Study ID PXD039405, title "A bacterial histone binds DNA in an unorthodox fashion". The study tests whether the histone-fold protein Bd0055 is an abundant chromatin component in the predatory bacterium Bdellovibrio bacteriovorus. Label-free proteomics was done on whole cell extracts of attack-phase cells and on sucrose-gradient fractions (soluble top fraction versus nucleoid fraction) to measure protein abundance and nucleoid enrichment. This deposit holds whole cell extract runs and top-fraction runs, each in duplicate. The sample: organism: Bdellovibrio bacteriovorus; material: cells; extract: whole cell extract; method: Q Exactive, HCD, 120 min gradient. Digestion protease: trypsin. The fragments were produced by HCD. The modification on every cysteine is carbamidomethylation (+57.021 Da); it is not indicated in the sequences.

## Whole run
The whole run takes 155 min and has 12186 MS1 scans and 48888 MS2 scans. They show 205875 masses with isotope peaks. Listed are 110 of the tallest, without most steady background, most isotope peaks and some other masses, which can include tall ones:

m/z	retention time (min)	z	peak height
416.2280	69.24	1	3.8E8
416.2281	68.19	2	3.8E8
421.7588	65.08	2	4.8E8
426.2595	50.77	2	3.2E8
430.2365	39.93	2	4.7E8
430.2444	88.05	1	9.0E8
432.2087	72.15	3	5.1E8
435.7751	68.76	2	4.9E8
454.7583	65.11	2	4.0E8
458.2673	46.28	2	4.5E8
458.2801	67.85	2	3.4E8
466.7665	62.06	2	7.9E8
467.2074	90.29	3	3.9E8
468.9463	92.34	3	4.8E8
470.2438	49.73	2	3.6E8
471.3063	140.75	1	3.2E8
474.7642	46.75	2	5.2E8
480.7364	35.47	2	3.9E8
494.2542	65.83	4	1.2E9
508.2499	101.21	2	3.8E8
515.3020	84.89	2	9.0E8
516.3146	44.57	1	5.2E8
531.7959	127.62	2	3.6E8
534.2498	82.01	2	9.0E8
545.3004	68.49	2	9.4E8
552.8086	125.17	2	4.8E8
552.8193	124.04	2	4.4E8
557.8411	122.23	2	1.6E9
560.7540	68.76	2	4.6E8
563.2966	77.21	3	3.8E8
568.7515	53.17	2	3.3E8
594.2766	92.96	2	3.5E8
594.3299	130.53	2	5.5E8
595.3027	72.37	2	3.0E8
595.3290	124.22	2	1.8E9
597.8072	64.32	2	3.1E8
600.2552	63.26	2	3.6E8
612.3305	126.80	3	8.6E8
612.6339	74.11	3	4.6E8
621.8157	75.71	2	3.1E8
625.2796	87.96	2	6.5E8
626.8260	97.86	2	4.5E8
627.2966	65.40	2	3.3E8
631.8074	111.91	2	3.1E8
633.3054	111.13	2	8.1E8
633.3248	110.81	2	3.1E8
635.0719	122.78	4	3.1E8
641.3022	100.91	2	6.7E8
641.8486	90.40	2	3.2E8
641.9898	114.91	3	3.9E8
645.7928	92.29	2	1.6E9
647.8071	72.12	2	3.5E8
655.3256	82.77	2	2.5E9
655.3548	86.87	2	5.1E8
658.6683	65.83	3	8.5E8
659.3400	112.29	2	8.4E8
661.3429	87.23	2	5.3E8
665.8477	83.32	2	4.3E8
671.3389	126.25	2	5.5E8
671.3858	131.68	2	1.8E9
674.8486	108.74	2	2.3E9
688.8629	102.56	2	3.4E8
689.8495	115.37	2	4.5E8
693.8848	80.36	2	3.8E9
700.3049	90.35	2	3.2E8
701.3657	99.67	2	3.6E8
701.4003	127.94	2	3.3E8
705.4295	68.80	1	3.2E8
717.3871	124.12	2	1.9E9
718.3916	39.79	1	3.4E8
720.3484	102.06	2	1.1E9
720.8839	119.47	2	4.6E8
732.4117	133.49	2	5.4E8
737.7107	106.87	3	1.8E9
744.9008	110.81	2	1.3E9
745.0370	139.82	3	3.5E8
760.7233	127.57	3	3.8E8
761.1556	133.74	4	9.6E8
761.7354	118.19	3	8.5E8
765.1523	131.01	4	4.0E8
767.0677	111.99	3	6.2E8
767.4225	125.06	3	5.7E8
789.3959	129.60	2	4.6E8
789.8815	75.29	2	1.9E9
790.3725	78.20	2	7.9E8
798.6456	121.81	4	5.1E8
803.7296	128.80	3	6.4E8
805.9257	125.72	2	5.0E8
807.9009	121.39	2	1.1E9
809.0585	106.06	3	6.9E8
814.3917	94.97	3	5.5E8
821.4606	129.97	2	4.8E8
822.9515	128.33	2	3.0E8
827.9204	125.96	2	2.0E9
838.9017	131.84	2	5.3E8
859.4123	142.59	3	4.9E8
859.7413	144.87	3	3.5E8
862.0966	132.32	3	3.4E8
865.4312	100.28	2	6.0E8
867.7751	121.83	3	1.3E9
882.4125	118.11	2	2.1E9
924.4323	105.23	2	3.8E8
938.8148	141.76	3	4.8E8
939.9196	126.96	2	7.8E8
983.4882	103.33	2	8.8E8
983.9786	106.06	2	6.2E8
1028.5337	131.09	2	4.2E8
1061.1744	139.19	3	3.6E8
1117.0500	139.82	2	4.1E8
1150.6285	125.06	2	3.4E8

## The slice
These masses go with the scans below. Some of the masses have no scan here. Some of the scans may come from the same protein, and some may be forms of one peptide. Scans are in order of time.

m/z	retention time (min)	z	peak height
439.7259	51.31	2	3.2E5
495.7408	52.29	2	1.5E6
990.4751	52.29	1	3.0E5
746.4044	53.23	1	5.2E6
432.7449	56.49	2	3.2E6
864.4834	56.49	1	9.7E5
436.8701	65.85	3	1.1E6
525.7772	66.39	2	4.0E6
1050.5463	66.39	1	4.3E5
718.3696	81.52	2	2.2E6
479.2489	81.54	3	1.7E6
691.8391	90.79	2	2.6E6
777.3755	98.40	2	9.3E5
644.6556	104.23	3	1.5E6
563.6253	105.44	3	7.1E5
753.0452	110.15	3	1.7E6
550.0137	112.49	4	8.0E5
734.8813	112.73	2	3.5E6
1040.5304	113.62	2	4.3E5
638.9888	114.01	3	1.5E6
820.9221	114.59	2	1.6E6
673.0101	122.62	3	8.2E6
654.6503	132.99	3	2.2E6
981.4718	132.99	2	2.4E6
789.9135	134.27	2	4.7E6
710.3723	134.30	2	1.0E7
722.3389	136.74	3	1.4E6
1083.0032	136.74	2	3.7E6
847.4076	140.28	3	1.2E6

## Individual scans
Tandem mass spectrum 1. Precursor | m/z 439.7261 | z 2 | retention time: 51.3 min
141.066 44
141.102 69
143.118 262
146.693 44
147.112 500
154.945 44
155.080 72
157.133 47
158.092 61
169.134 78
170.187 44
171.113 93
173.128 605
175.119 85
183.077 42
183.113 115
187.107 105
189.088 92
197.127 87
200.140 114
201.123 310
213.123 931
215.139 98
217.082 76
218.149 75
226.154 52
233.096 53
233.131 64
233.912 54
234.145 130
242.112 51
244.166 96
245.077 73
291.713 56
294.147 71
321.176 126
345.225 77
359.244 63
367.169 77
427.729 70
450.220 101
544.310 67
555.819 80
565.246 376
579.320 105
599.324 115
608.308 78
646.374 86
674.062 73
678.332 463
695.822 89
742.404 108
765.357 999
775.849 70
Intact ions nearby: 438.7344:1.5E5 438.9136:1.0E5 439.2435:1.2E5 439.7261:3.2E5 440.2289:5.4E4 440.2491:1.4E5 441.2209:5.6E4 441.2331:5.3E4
Matched peaks: 147.112 y1, 234.145 y2, 321.176 y3, 450.220 y4, 565.246 y5, 678.332 y6, 765.357 y7, 201.123 b2, 183.113 b2-H2O, 173.128 a2, 189.088 internal ES-CO, 217.082 internal ES, 245.077 internal DE
Suggested sequence: LSLDESSK
Assignment confidence: confident, 99%
Protein: Uncharacterized protein (Bd2644, Q6MJX2)

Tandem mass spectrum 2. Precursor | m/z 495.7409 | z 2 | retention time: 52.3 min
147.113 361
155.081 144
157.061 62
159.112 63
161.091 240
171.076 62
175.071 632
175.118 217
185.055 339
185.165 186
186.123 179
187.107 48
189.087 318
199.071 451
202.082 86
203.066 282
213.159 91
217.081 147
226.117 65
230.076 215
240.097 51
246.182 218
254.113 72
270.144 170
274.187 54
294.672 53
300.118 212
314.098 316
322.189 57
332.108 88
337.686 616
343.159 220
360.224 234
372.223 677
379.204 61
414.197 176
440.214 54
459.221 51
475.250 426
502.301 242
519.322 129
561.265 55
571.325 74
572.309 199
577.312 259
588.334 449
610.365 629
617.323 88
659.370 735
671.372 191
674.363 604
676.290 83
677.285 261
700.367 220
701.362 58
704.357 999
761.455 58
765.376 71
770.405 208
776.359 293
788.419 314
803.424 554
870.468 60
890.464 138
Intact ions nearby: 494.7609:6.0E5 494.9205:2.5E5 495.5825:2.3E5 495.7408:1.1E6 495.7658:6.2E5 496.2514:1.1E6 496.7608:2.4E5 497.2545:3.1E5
Matched peaks: 147.113 y1, 246.182 y2, 360.224 y3, 475.250 y4, 588.334 y5, 294.672 y5++, 659.370 y6, 788.419 y7, 203.066 b2, 332.108 b3, 770.405 y7-H2O, 185.055 b2-H2O, 314.098 b3-H2O, 175.071 a2, 343.159 internal LDN, 414.197 internal ALDN
Suggested sequence: DSEALDNVK
Assignment confidence: confident, 99%
Protein: Uncharacterized protein (Bd0086, Q6MRJ3)

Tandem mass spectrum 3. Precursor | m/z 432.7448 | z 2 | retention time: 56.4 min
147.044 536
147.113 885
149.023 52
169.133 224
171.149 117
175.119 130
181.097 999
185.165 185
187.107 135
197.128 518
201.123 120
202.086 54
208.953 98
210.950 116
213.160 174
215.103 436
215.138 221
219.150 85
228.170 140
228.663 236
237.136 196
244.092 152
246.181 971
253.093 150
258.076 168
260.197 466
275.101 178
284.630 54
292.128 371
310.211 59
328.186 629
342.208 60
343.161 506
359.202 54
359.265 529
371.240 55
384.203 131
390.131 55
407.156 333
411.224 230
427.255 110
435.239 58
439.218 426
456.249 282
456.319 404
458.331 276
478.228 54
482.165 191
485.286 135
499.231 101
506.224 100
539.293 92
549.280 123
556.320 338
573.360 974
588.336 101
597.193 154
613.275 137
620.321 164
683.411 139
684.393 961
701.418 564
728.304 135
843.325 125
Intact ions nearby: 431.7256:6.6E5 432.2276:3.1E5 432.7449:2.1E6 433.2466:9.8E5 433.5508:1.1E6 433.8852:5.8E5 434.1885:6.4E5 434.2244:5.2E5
Matched peaks: 147.113 y1, 246.181 y2, 359.265 y3, 458.331 y4, 573.360 y5, 701.418 y6, 292.128 b2, 407.156 b3, 506.224 b4, 228.170 y2-H2O, 683.411 y6-H2O, 684.393 y6-NH3, 342.208 y6-H2O++, 275.101 b2-NH3, 390.131 b3-NH3, 478.228 a4, 328.186 internal DVI, 343.161 internal QDV, 427.255 internal DVIV
Suggested sequence: YQDVIVK
Assignment confidence: confident, 99%
Protein: Uncharacterized protein (Bd2644, Q6MJX2)

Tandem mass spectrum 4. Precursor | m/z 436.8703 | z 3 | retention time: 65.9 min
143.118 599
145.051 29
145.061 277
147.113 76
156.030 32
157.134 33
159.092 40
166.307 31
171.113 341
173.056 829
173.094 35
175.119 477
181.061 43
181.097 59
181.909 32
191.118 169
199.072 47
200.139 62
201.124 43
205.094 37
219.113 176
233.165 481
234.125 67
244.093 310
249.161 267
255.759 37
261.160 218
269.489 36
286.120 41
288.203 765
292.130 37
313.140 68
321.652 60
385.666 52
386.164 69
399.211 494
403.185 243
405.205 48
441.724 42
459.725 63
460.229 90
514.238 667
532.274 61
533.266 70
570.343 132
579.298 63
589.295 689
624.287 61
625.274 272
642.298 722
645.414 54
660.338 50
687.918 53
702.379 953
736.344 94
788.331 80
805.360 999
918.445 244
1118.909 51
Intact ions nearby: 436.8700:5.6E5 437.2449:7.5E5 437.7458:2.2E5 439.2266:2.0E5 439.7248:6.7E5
Matched peaks: 175.119 y1, 399.211 y3, 514.238 y4, 642.298 y5, 321.652 y5++, 805.360 y6, 403.185 y6++, 918.445 y7, 459.725 y7++, 533.266 y8++, 173.056 b2, 244.093 b3, 624.287 y5-H2O, 625.274 y5-NH3, 313.140 y5-NH3++, 788.331 y6-NH3, 145.061 a2, 191.118 internal AF-CO, 219.113 internal AF, 233.165 internal FL-CO, 261.160 internal FL, 292.130 internal YQ
Suggested sequence: DGAFLYQDSHR
Assignment confidence: confident, 99%
Protein: Uncharacterized protein (Bd0086, Q6MRJ3)

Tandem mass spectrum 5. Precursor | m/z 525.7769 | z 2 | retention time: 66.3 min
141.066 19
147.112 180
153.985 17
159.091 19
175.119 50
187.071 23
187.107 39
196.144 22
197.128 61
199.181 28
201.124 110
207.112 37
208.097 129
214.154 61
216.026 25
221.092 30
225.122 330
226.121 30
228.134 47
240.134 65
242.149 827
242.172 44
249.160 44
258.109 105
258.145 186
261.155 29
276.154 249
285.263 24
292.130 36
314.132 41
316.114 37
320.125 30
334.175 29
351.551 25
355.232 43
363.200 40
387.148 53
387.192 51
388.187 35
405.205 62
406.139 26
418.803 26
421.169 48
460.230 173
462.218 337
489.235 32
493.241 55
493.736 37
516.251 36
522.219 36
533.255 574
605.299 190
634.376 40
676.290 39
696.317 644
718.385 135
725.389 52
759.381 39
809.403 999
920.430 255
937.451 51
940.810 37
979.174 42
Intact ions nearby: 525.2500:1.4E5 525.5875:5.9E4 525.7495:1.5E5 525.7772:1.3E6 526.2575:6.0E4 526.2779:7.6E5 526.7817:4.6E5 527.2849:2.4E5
Matched peaks: 147.112 y1, 276.154 y2, 462.218 y4, 533.255 y5, 696.317 y6, 809.403 y7, 937.451 y8, 242.149 b2, 355.232 b3, 258.145 y2-H2O, 920.430 y8-NH3, 460.230 y8-H2O++, 225.122 b2-NH3, 214.154 a2, 187.071 internal GE, 258.109 internal AGE, 292.130 internal YAG, 316.114 internal GEE, 387.148 internal AGEE, 421.169 internal YAGE
Suggested sequence: LQLYAGEEK
Assignment confidence: confident, 99%
Protein: Uncharacterized protein (Bd2644, Q6MJX2)

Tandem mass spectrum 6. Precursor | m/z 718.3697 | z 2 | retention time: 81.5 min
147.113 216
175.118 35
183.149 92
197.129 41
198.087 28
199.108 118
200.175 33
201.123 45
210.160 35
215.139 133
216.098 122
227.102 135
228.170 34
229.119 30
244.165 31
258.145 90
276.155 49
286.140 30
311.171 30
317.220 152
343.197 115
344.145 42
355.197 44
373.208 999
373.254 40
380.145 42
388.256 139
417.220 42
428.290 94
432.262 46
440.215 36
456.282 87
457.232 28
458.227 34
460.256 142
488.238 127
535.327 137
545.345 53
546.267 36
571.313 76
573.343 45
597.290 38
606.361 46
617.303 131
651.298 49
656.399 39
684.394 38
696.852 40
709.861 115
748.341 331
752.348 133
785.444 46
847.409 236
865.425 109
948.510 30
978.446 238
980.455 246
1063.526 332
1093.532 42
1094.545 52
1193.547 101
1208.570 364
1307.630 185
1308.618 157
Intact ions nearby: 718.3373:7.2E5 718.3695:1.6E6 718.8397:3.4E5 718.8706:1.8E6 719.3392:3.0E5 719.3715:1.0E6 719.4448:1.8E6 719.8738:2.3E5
Matched peaks: 147.113 y1, 276.155 y2, 373.208 y3, 488.238 y4, 651.298 y5, 752.348 y6, 865.425 y7, 980.455 y8, 1093.532 y9, 1208.570 y10, 1307.630 y11, 228.170 b2, 343.197 b3, 456.282 b4, 571.313 b5, 684.394 b6, 785.444 b7, 948.510 b8, 1063.526 b9, 258.145 y2-H2O, 355.197 y3-H2O, 847.409 y7-H2O, 210.160 b2-H2O, 200.175 a2, 656.399 a6, 709.861 p-NH3++, 197.129 internal IT-H2O, 199.108 internal PE-CO, 201.123 internal DI-CO, 215.139 internal IT, 227.102 internal PE, 229.119 internal DI, 344.145 internal DID, 380.145 internal TYD, 457.232 internal DIDI, 1094.545 y9 13C
Suggested sequence: KVDIDITYDPEK
Assignment confidence: confident, 99%
Protein: Uncharacterized protein (Bd2644, Q6MJX2)

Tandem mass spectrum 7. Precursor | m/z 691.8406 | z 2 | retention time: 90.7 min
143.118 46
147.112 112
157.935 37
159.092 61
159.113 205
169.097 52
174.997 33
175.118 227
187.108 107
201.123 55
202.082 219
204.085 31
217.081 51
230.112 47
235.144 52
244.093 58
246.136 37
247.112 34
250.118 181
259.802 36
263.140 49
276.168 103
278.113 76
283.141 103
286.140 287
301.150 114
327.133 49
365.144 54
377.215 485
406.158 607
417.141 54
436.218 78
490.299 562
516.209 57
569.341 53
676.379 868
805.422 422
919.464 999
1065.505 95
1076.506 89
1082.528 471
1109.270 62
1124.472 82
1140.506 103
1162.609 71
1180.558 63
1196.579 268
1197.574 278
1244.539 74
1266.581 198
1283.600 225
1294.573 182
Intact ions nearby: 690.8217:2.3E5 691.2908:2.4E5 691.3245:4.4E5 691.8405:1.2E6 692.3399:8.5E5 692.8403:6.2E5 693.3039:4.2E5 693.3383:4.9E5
Matched peaks: 175.118 y1, 276.168 y2, 377.215 y3, 490.299 y4, 676.379 y5, 805.422 y6, 919.464 y7, 1082.528 y8, 1196.579 y9, 1283.600 y10, 187.108 b2, 301.150 b3, 1065.505 y8-NH3, 1266.581 y10-NH3, 169.097 b2-H2O, 283.141 b3-H2O, 159.113 a2, 202.082 internal SN, 244.093 internal NE, 250.118 internal NY-CO, 278.113 internal NY, 365.144 internal SNY, 159.092 immonium W, 1197.574 y9 13C
Suggested sequence: VSNYNEWITTR
Assignment confidence: confident, 99%
Protein: Uncharacterized protein (Bd0086, Q6MRJ3)

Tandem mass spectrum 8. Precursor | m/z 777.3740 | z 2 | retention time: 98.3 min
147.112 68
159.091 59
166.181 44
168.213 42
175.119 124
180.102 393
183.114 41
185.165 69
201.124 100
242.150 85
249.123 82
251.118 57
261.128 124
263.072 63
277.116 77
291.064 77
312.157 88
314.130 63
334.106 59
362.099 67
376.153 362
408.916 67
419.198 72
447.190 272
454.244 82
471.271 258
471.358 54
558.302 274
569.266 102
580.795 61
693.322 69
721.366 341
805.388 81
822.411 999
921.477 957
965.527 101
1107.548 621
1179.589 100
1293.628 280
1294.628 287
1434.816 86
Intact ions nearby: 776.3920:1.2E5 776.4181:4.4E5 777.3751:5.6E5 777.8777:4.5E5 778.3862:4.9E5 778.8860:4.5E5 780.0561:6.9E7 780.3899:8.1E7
Matched peaks: 175.119 y1, 471.271 y4, 558.302 y5, 721.366 y6, 822.411 y7, 921.477 y8, 1107.548 y9, 1293.628 y11, 261.128 b2, 376.153 b3, 447.190 b4, 454.244 y4-NH3, 805.388 y7-NH3, 580.795 y10-H2O++, 312.157 b3-CH4SO, 419.198 a4, 183.114 internal VT-H2O, 201.124 internal VT, 263.072 internal M(+15.99)D, 334.106 internal M(+15.99)DA, 159.091 immonium W, 1294.628 y11 13C
Suggested sequence: LM(+15.99)DAWVTYSPAQR
Assignment confidence: confident, 99%
Protein: Uncharacterized protein (Bd0086, Q6MRJ3)

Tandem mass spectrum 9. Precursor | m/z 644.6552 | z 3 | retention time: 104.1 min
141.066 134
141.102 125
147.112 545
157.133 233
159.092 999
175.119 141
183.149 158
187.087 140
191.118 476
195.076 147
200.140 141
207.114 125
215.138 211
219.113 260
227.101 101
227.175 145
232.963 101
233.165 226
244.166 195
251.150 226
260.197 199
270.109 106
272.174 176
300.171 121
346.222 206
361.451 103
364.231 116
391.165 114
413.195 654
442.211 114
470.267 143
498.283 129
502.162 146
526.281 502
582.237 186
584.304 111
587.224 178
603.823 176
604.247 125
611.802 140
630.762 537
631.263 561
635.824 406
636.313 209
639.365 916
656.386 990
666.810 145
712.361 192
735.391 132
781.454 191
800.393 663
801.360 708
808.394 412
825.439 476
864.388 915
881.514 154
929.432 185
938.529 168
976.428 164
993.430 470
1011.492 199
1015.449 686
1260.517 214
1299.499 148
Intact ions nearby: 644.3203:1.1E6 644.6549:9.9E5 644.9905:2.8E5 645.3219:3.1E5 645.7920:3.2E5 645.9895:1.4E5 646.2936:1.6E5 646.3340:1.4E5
Matched peaks: 147.112 y1, 260.197 y2, 636.313 y5, 864.388 y8, 993.430 y9, 413.195 b3, 526.281 b4, 639.365 b5, 825.439 b6, 938.529 b7, 800.393 y8-CH4SO, 929.432 y9-CH4SO, 498.283 a4, 159.092 immonium W
Suggested sequence: FQHLIWLEGGNNDM(+15.99)IK via the M+1 peak
Assignment confidence: confident, 99%
Protein: Uncharacterized protein (Bd0086, Q6MRJ3)

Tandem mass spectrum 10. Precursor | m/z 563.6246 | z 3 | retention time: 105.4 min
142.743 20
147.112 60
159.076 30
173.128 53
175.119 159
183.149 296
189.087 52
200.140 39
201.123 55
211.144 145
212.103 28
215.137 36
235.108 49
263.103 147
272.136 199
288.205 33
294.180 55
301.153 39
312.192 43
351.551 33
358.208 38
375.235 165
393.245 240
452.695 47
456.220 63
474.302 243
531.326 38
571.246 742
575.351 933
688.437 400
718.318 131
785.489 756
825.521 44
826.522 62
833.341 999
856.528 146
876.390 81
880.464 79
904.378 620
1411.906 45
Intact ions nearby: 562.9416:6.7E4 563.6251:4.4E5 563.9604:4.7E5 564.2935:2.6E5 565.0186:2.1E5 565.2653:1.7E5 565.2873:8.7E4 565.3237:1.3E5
Matched peaks: 175.119 y1, 375.235 y3, 474.302 y4, 575.351 y5, 688.437 y6, 785.489 y7, 393.245 y7++, 856.528 y8, 272.136 b2, 456.220 b4, 571.246 b5, 718.318 b6, 833.341 b7, 904.378 b8, 452.695 b8++, 358.208 y3-NH3, 876.390 a8, 173.128 internal TV-CO, 183.149 internal PI-CO, 201.123 internal TV, 211.144 internal PI, 215.137 internal IT, 235.108 internal DF-CO, 263.103 internal DF, 294.180 internal PIT-H2O, 312.192 internal PIT
Suggested sequence: RDPSDFDAPITVLSR
Assignment confidence: confident, 99%
Protein: Uncharacterized protein (Bd0086, Q6MRJ3)

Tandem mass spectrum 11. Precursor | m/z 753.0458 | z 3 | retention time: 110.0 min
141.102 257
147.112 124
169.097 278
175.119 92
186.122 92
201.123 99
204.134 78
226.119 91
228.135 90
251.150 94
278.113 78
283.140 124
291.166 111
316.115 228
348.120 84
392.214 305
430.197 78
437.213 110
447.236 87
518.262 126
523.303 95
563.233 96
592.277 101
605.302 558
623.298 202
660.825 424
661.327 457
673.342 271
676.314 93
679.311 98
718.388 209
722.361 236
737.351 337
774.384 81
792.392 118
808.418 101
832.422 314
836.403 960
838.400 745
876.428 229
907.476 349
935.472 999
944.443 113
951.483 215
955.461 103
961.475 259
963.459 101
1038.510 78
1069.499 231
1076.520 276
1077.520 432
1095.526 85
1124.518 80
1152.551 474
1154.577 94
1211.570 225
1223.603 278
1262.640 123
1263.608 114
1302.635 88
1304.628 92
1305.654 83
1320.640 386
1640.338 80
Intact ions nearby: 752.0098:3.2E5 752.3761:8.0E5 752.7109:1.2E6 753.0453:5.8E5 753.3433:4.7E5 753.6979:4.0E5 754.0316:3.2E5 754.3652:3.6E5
Matched peaks: 147.112 y1, 204.134 y2, 291.166 y3, 392.214 y4, 737.351 y7, 838.400 y8, 951.483 y9, 1038.510 y10, 1095.526 y11, 1152.551 y12, 1223.603 y13, 1320.640 y14, 660.825 y14++, 251.150 b2, 437.213 b4, 623.298 b5, 722.361 b6, 836.403 b8, 935.472 b9, 1304.628 b14, 186.122 y2-H2O, 1077.520 y11-H2O, 1302.635 y14-H2O, 907.476 a9, 141.102 internal PA-CO, 169.097 internal PA, 201.123 internal SI, 226.119 internal PAG, 283.140 internal PAGG, 348.120 internal TMD, 661.327 y14++ 13C
Suggested sequence: HIGEWVGGVPAGGSITMDVTSGK via the M+2 peak
Assignment confidence: confident, 99%
Protein: Uncharacterized protein (Bd2644, Q6MJX2)

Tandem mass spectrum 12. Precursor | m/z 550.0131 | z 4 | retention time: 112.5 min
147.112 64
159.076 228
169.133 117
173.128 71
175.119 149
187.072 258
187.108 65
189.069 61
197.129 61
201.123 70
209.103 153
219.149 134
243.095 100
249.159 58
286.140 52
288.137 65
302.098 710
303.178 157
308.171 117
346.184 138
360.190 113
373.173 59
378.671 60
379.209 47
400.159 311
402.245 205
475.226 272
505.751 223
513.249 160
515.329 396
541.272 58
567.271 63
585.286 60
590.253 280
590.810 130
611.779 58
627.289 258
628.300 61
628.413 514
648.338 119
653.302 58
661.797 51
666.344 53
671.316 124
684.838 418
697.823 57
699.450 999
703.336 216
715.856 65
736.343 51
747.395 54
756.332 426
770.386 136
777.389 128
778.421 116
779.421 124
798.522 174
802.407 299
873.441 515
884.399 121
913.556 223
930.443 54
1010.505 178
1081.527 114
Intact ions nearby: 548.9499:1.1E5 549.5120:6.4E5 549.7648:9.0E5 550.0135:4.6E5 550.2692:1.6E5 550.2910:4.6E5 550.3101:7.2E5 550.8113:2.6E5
Matched peaks: 175.119 y1, 346.184 y3, 475.226 y4, 590.253 y5, 703.336 y6, 802.407 y7, 873.441 y8, 1010.505 y9, 505.751 y9++, 1081.527 y10, 541.272 y10++, 590.810 y11++, 684.838 y13++, 400.159 b3, 513.249 b4, 627.289 b5, 756.332 b6, 378.671 b6++, 884.399 b8, 661.797 b12++, 288.137 internal GMV, 308.171 internal VAH, 379.209 internal VAHA
Suggested sequence: DFHINEAGMVAHAVLDENGR via the M+2 peak
Assignment confidence: confident, 99%
Protein: Uncharacterized protein (Bd0086, Q6MRJ3)

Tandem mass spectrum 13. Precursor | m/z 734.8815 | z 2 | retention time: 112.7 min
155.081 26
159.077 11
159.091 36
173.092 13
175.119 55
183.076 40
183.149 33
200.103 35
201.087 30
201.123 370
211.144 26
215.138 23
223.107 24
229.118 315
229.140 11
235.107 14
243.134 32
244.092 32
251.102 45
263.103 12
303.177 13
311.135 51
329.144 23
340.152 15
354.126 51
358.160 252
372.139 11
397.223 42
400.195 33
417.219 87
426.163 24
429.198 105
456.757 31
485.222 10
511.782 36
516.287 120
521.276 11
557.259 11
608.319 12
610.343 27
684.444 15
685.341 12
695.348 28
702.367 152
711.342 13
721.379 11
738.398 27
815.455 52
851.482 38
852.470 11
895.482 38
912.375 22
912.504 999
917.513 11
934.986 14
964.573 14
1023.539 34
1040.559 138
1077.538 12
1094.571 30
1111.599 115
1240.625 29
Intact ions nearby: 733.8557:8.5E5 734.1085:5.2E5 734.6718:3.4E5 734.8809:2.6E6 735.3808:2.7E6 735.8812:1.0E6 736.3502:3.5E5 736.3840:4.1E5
Matched peaks: 175.119 y1, 303.177 y2, 417.219 y3, 516.287 y4, 702.367 y5, 815.455 y6, 912.504 y7, 456.757 y7++, 1040.559 y8, 1111.599 y9, 229.118 b2, 358.160 b3, 429.198 b4, 557.259 b5, 400.195 y3-NH3, 685.341 y5-NH3, 895.482 y7-NH3, 1023.539 y8-NH3, 1094.571 y9-NH3, 340.152 b3-H2O, 201.123 a2, 173.092 internal EA-CO, 183.076 internal EA-H2O, 183.149 internal PL-CO, 200.103 internal AQ, 201.087 internal EA, 211.144 internal PL, 215.138 internal LE-CO, 243.134 internal LE, 311.135 internal EAQ-H2O, 329.144 internal EAQ, 397.223 internal PLW, 159.091 immonium W
Suggested sequence: DLEAQPLWVNQR
Assignment confidence: confident, 99%
Protein: Uncharacterized protein (Bd0086, Q6MRJ3)

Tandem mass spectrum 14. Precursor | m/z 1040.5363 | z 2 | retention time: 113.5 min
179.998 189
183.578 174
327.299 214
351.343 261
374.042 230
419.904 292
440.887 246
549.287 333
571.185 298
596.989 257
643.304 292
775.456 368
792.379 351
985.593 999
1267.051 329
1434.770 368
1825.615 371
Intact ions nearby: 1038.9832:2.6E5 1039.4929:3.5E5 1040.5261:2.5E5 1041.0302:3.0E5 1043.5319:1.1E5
Matched peaks: 549.287 y5, 775.456 y7, 985.593 y9, 1434.770 y13
Suggested sequence: LGNGTTTNSM(+15.99)TPILIDSSIK via the M+1 peak
Assignment confidence: tentative, 60%
Protein: Uncharacterized protein (Bd2644, Q6MJX2), if the peptide is right

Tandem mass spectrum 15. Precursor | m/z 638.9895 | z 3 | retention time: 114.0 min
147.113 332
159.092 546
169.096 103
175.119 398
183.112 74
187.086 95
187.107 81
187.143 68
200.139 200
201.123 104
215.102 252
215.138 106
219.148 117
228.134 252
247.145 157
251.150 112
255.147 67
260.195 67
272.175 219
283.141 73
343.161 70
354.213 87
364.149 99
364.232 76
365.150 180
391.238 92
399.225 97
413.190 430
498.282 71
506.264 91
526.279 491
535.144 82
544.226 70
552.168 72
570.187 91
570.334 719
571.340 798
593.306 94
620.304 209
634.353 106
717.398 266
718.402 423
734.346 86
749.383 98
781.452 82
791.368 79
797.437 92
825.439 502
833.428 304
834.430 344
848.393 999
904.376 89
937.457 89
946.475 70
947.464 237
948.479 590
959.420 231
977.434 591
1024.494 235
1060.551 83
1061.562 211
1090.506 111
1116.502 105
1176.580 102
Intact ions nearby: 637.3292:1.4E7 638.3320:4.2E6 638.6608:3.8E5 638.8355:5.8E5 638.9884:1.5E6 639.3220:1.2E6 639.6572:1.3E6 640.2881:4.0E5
Matched peaks: 147.113 y1, 260.195 y2, 391.238 y3, 506.264 y4, 620.304 y5, 734.346 y6, 791.368 y7, 848.393 y8, 977.434 y9, 1090.506 y10, 413.190 b3, 526.279 b4, 825.439 b6, 959.420 y9-H2O, 498.282 a4, 364.232 internal HLI, 159.092 immonium W
Suggested sequence: FQHLIWLEGGNNDMIK
Assignment confidence: confident, 99%
Protein: Uncharacterized protein (Bd0086, Q6MRJ3)

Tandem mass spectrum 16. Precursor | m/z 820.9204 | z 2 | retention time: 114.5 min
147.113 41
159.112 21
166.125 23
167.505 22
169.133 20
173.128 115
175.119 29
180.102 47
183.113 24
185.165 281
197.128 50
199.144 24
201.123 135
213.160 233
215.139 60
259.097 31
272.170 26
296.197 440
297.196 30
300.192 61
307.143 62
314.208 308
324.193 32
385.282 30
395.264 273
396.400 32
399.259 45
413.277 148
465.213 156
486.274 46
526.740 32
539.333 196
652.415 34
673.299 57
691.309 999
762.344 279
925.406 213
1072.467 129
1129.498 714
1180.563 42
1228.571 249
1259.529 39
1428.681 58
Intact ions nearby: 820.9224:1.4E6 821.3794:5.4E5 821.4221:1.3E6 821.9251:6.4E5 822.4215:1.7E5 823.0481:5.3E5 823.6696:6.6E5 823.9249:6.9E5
Matched peaks: 147.113 y1, 307.143 y2, 465.213 y4, 691.309 y6, 762.344 y7, 925.406 y8, 1072.467 y9, 1129.498 y10, 1228.571 y11, 1428.681 y13, 213.160 b2, 314.208 b3, 413.277 b4, 673.299 y6-H2O, 296.197 b3-H2O, 395.264 b4-H2O, 185.165 a2, 385.282 a4, 173.128 internal TV-CO, 183.113 internal TV-H2O, 197.128 internal IT-H2O, 199.144 internal VV, 201.123 internal TV, 215.139 internal IT, 300.192 internal TVV
Suggested sequence: VITVVGFYAPEGTCK
Assignment confidence: confident, 99%
Protein: Uncharacterized protein (Bd2644, Q6MJX2)

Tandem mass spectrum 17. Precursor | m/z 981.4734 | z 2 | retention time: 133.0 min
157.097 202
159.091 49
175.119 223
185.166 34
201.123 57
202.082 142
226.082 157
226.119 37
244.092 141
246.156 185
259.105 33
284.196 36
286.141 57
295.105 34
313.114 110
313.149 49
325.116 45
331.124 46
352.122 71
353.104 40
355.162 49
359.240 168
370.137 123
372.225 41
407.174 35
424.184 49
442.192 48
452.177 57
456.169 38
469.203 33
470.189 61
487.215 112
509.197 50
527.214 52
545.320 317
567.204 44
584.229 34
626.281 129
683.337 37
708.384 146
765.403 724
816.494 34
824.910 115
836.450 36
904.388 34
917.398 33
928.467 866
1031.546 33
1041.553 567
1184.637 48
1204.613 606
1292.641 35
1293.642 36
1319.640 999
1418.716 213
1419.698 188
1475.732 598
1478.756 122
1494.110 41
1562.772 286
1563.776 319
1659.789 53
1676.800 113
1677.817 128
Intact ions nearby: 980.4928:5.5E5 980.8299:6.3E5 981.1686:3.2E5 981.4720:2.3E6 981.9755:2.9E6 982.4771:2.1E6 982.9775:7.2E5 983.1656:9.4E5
Matched peaks: 175.119 y1, 246.156 y2, 359.240 y3, 545.320 y4, 708.384 y5, 765.403 y6, 928.467 y7, 1041.553 y8, 1204.613 y9, 1319.640 y10, 1418.716 y11, 1475.732 y12, 1562.772 y13, 1676.800 y14, 157.097 b2, 286.141 b3, 487.215 b5, 1659.789 y14-NH3, 469.203 b5-H2O, 470.189 b5-NH3, 527.214 b6-NH3, 626.281 b7-NH3, 202.082 internal NS, 226.082 internal EN-H2O, 244.092 internal EN, 259.105 internal NSG, 313.114 internal ENS-H2O, 331.124 internal ENS, 407.174 internal GYW, 159.091 immonium W, 1563.776 y13 13C, 1677.817 y14 13C
Suggested sequence: GVENSGVDYLYGYWLAR
Assignment confidence: confident, 99%
Protein: Uncharacterized protein (Bd0086, Q6MRJ3)

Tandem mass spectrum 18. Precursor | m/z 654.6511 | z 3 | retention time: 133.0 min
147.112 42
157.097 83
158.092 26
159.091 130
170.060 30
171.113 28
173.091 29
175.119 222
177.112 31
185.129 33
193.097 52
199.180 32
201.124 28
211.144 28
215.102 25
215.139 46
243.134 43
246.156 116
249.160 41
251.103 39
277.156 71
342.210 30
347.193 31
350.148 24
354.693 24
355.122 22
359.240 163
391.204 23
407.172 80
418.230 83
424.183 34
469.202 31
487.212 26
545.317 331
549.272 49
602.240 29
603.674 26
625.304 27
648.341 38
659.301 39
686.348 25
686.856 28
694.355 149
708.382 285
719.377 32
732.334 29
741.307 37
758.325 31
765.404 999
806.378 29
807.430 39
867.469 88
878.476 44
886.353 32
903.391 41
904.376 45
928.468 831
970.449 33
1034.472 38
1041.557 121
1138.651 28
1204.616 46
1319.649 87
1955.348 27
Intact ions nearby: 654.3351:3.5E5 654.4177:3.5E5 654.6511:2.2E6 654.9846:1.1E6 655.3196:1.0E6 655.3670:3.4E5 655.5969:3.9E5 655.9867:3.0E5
The same neutral mass as scan 17, at another charge and at about the same time. Shared peaks include scan 17's y3, y4, y5, y6, y7, y8, y9 and y10.
Matched peaks: 175.119 y1, 246.156 y2, 359.240 y3, 545.317 y4, 708.382 y5, 354.693 y5++, 765.404 y6, 928.468 y7, 1041.557 y8, 1204.616 y9, 1319.649 y10, 157.097 b2, 487.212 b5, 758.325 b8, 1034.472 b10, 158.092 y1-NH3, 342.210 y3-NH3, 469.202 b5-H2O, 741.307 b8-NH3, 903.391 b9-H2O, 904.376 b9-NH3, 185.129 internal LA, 215.102 internal VD, 249.160 internal YL-CO, 277.156 internal YL, 350.148 internal YW, 407.172 internal GYW, 159.091 immonium W
Suggested sequence: GVENSGVDYLYGYWLAR
Assignment confidence: confident, 99%
Protein: Uncharacterized protein (Bd0086, Q6MRJ3)
Probable second peptide in the scan: HGLTVGELALYFADYYK (3+, m/z 654.00): 147.112 y1, 659.301 y5, 694.355 b7, 807.430 b8, 878.476 b9

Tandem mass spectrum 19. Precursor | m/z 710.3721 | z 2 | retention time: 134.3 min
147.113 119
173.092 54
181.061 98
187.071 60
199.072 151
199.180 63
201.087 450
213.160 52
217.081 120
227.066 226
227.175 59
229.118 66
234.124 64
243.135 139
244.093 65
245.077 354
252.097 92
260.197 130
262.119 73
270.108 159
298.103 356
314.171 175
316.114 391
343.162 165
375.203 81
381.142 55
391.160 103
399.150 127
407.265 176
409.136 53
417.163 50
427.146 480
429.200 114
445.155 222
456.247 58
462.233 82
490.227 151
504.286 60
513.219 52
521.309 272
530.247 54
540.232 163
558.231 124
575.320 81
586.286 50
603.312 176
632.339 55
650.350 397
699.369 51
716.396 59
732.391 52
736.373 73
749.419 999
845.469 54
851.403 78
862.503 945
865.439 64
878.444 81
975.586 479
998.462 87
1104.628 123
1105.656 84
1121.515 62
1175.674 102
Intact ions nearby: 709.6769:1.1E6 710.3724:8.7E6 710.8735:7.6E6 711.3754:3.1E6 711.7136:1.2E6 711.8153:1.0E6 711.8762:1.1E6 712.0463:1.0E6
Matched peaks: 147.113 y1, 260.197 y2, 407.265 y3, 521.309 y4, 650.350 y5, 749.419 y6, 862.503 y7, 975.586 y8, 1104.628 y9, 1175.674 y10, 245.077 b2, 316.114 b3, 445.155 b4, 504.286 y4-NH3, 632.339 y5-H2O, 732.391 y6-NH3, 845.469 y7-NH3, 227.066 b2-H2O, 298.103 b3-H2O, 427.146 b4-H2O, 540.232 b5-H2O, 217.081 a2, 417.163 a4, 173.092 internal AE-CO, 187.071 internal DA, 199.180 internal LI-CO, 201.087 internal AE, 213.160 internal IV, 227.175 internal LI, 229.118 internal VE, 234.124 internal NF-CO, 243.135 internal EL, 244.093 internal EN, 262.119 internal NF, 314.171 internal AEL, 343.162 internal VEN, 375.203 internal NFL, 391.160 internal ENF, 429.200 internal DAEL, 456.247 internal IVEN, 490.227 internal VENF
Suggested sequence: EDAELIVENFLK
Assignment confidence: confident, 99%
Protein: NADPH-dependent FMN reductase-like domain-containing protein (Bd3619, Q6MHD1)

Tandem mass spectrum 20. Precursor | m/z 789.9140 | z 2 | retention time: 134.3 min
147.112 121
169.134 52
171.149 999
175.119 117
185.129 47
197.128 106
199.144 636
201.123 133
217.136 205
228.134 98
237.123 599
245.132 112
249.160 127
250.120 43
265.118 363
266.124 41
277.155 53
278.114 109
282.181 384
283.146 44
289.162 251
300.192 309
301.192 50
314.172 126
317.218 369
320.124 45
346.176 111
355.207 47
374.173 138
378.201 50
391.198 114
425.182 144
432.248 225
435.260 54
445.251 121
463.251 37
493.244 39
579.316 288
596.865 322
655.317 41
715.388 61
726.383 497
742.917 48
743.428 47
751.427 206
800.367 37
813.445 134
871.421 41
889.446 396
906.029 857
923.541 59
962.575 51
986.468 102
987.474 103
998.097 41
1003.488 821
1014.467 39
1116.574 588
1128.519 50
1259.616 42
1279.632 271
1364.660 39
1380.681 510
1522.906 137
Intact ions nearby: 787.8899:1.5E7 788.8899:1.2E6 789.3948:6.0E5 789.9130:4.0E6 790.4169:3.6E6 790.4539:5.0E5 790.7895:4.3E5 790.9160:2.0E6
Matched peaks: 147.112 y1, 317.218 y3, 432.248 y4, 579.316 y5, 726.383 y6, 889.446 y7, 1003.488 y8, 1116.574 y9, 1279.632 y10, 1380.681 y11, 199.144 b2, 300.192 b3, 463.251 b4, 986.468 y8-NH3, 493.244 y8-H2O++, 282.181 b3-H2O, 171.149 a2, 435.260 a4, 201.123 internal VT, 228.134 internal IN, 237.123 internal TY-CO, 249.160 internal YI-CO, 250.120 internal NY-CO, 265.118 internal TY, 277.155 internal YI, 278.114 internal NY, 320.124 internal FDG, 378.201 internal TYI, 391.198 internal YIN, 425.182 internal NYF, 987.474 y8-NH3 13C
Suggested sequence: VVTYINYFFDGLK
Assignment confidence: confident, 99%
Protein: Uncharacterized protein (Bd0086, Q6MRJ3)

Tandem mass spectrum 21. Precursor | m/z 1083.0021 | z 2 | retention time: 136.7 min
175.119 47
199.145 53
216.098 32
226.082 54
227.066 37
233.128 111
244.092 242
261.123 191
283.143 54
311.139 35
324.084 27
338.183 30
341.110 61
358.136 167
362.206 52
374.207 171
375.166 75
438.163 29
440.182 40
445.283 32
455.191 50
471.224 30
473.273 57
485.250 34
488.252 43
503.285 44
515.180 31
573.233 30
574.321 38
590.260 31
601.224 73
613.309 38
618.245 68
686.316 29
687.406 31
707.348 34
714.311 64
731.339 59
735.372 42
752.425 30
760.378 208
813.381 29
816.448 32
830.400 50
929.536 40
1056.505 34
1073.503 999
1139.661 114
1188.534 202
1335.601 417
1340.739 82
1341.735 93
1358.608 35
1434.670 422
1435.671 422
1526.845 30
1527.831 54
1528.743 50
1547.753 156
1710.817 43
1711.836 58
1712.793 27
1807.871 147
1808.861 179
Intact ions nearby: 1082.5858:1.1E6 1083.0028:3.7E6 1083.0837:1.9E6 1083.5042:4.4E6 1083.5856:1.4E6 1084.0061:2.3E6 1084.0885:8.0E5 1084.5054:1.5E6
Matched peaks: 175.119 y1, 338.183 y2, 485.250 y3, 613.309 y4, 760.378 y5, 1073.503 y8, 1188.534 y9, 1335.601 y10, 1434.670 y11, 1547.753 y12, 1710.817 y13, 1807.871 y14, 244.092 b2, 358.136 b3, 455.191 b4, 618.245 b5, 731.339 b6, 830.400 b7, 226.082 b2-H2O, 227.066 b2-NH3, 341.110 b3-NH3, 438.163 b4-NH3, 601.224 b5-NH3, 714.311 b6-NH3, 813.381 b7-NH3, 216.098 a2, 590.260 a5, 233.128 internal PY-CO, 261.123 internal PY, 283.143 internal FY-CO, 311.139 internal FY, 374.207 internal PYI, 375.166 internal NPY, 473.273 internal PYIV, 488.252 internal NPYI, 735.372 internal PYIVFD, 1435.671 y11 13C, 1808.861 y14 13C
Suggested sequence: NENPYIVFDPTDFQFYR
Assignment confidence: confident, 99%
Protein: Uncharacterized protein (Bd0086, Q6MRJ3)
Probable second peptide in the scan: VVYFESVSNPILEIADLQK (2+, m/z 1082.58): 199.145 b2, 362.206 b3, 503.285 y4, 574.321 y5, 687.406 y6, 816.448 y7, 929.536 y8, 1139.661 y10, 1340.739 y12, 1526.845 y14

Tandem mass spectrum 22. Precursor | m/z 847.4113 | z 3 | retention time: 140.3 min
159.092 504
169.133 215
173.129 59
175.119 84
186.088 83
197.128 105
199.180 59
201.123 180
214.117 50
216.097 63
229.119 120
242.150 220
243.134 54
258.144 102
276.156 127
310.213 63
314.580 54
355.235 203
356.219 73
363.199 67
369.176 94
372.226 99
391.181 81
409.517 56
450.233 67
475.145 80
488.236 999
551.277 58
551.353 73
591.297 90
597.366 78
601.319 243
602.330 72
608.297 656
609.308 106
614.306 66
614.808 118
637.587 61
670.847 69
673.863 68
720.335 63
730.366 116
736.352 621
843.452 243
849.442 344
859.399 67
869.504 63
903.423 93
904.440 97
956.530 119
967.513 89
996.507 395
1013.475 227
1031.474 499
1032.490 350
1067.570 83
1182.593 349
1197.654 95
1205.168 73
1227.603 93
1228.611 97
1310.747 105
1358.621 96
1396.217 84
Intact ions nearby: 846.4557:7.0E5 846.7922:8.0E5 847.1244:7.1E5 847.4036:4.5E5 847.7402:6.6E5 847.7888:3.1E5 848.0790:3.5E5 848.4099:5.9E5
Matched peaks: 175.119 y1, 363.199 y3, 450.233 y4, 551.277 y5, 608.297 y6, 736.352 y7, 849.442 y8, 996.507 y9, 1182.593 y10, 229.119 b2, 1358.621 b14, 369.176 b4-H2O, 201.123 a2, 159.092 immonium W
Suggested sequence: DIASLQAN(+0.98)GGMEGIWFLQGTSSTR
Assignment confidence: leaning, 75%
Other contenders: DIASLQANGGMEGIWFLQGTSSTR via the M+1 peak [doubtful, 10%]
Deamidation and a 13C precursor both add about 1 Da.
Protein: Uncharacterized protein (Bd0086, Q6MRJ3)

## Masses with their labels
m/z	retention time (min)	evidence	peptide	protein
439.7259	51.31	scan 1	LSLDESSK	Uncharacterized protein (Q6MJX2)
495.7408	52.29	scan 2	DSEALDNVK	Uncharacterized protein (Q6MRJ3)
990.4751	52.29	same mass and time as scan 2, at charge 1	DSEALDNVK	Uncharacterized protein (Q6MRJ3)
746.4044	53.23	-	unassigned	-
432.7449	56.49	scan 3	YQDVIVK	Uncharacterized protein (Q6MJX2)
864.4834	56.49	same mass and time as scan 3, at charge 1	YQDVIVK	Uncharacterized protein (Q6MJX2)
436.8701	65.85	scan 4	DGAFLYQDSHR	Uncharacterized protein (Q6MRJ3)
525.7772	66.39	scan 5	LQLYAGEEK	Uncharacterized protein (Q6MJX2)
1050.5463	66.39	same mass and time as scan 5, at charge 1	LQLYAGEEK	Uncharacterized protein (Q6MJX2)
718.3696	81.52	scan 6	KVDIDITYDPEK	Uncharacterized protein (Q6MJX2)
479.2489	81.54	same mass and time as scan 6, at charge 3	KVDIDITYDPEK	Uncharacterized protein (Q6MJX2)
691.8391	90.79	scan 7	VSNYNEWITTR	Uncharacterized protein (Q6MRJ3)
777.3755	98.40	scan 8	LM(+15.99)DAWVTYSPAQR	Uncharacterized protein (Q6MRJ3)
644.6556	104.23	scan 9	FQHLIWLEGGNNDM(+15.99)IK via the M+1 peak	Uncharacterized protein (Q6MRJ3)
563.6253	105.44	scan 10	RDPSDFDAPITVLSR	Uncharacterized protein (Q6MRJ3)
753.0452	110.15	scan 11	HIGEWVGGVPAGGSITMDVTSGK via the M+2 peak	Uncharacterized protein (Q6MJX2)
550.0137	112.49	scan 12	DFHINEAGMVAHAVLDENGR via the M+2 peak	Uncharacterized protein (Q6MRJ3)
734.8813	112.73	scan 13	DLEAQPLWVNQR	Uncharacterized protein (Q6MRJ3)
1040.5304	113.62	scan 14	LGNGTTTNSM(+15.99)TPILIDSSIK via the M+1 peak (uncertain)	Uncharacterized protein (Q6MJX2), if the peptide is right
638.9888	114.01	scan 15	FQHLIWLEGGNNDMIK	Uncharacterized protein (Q6MRJ3)
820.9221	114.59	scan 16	VITVVGFYAPEGTCK	Uncharacterized protein (Q6MJX2)
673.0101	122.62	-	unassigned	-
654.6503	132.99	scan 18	GVENSGVDYLYGYWLAR	Uncharacterized protein (Q6MRJ3)
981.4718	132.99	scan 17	GVENSGVDYLYGYWLAR	Uncharacterized protein (Q6MRJ3)
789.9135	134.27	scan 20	VVTYINYFFDGLK	Uncharacterized protein (Q6MRJ3)
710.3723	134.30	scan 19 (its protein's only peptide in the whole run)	EDAELIVENFLK	NADPH-dependent FMN reductase-like domain-containing protein (Q6MHD1) (rests on one peptide)
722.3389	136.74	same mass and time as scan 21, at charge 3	NENPYIVFDPTDFQFYR	Uncharacterized protein (Q6MRJ3)
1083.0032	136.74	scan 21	NENPYIVFDPTDFQFYR	Uncharacterized protein (Q6MRJ3)
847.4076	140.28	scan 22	DIASLQAN(+0.98)GGMEGIWFLQGTSSTR (uncertain)	Uncharacterized protein (Q6MRJ3)

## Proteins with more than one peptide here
- Scans 1, 3, 5, 6, 11 and 16: 6 peptides of Uncharacterized protein (Bd2644, Q6MJX2). These scans cover residues 21-28, 95-117, 120-134, 158-178 and 282-288 of its 891 residues. Scan 14 may belong here too.
- Scans 2, 4, 7, 8, 9, 10, 12, 13, 15, 17, 18, 20, 21 and 22: 12 peptides of Uncharacterized protein (Bd0086, Q6MRJ3). These scans cover residues 43-66, 88-100, 136-150, 167-177, 179-190, 234-250, 295-314, 344-352, 395-410, 535-547, 656-666 and 668-684 of its 692 residues.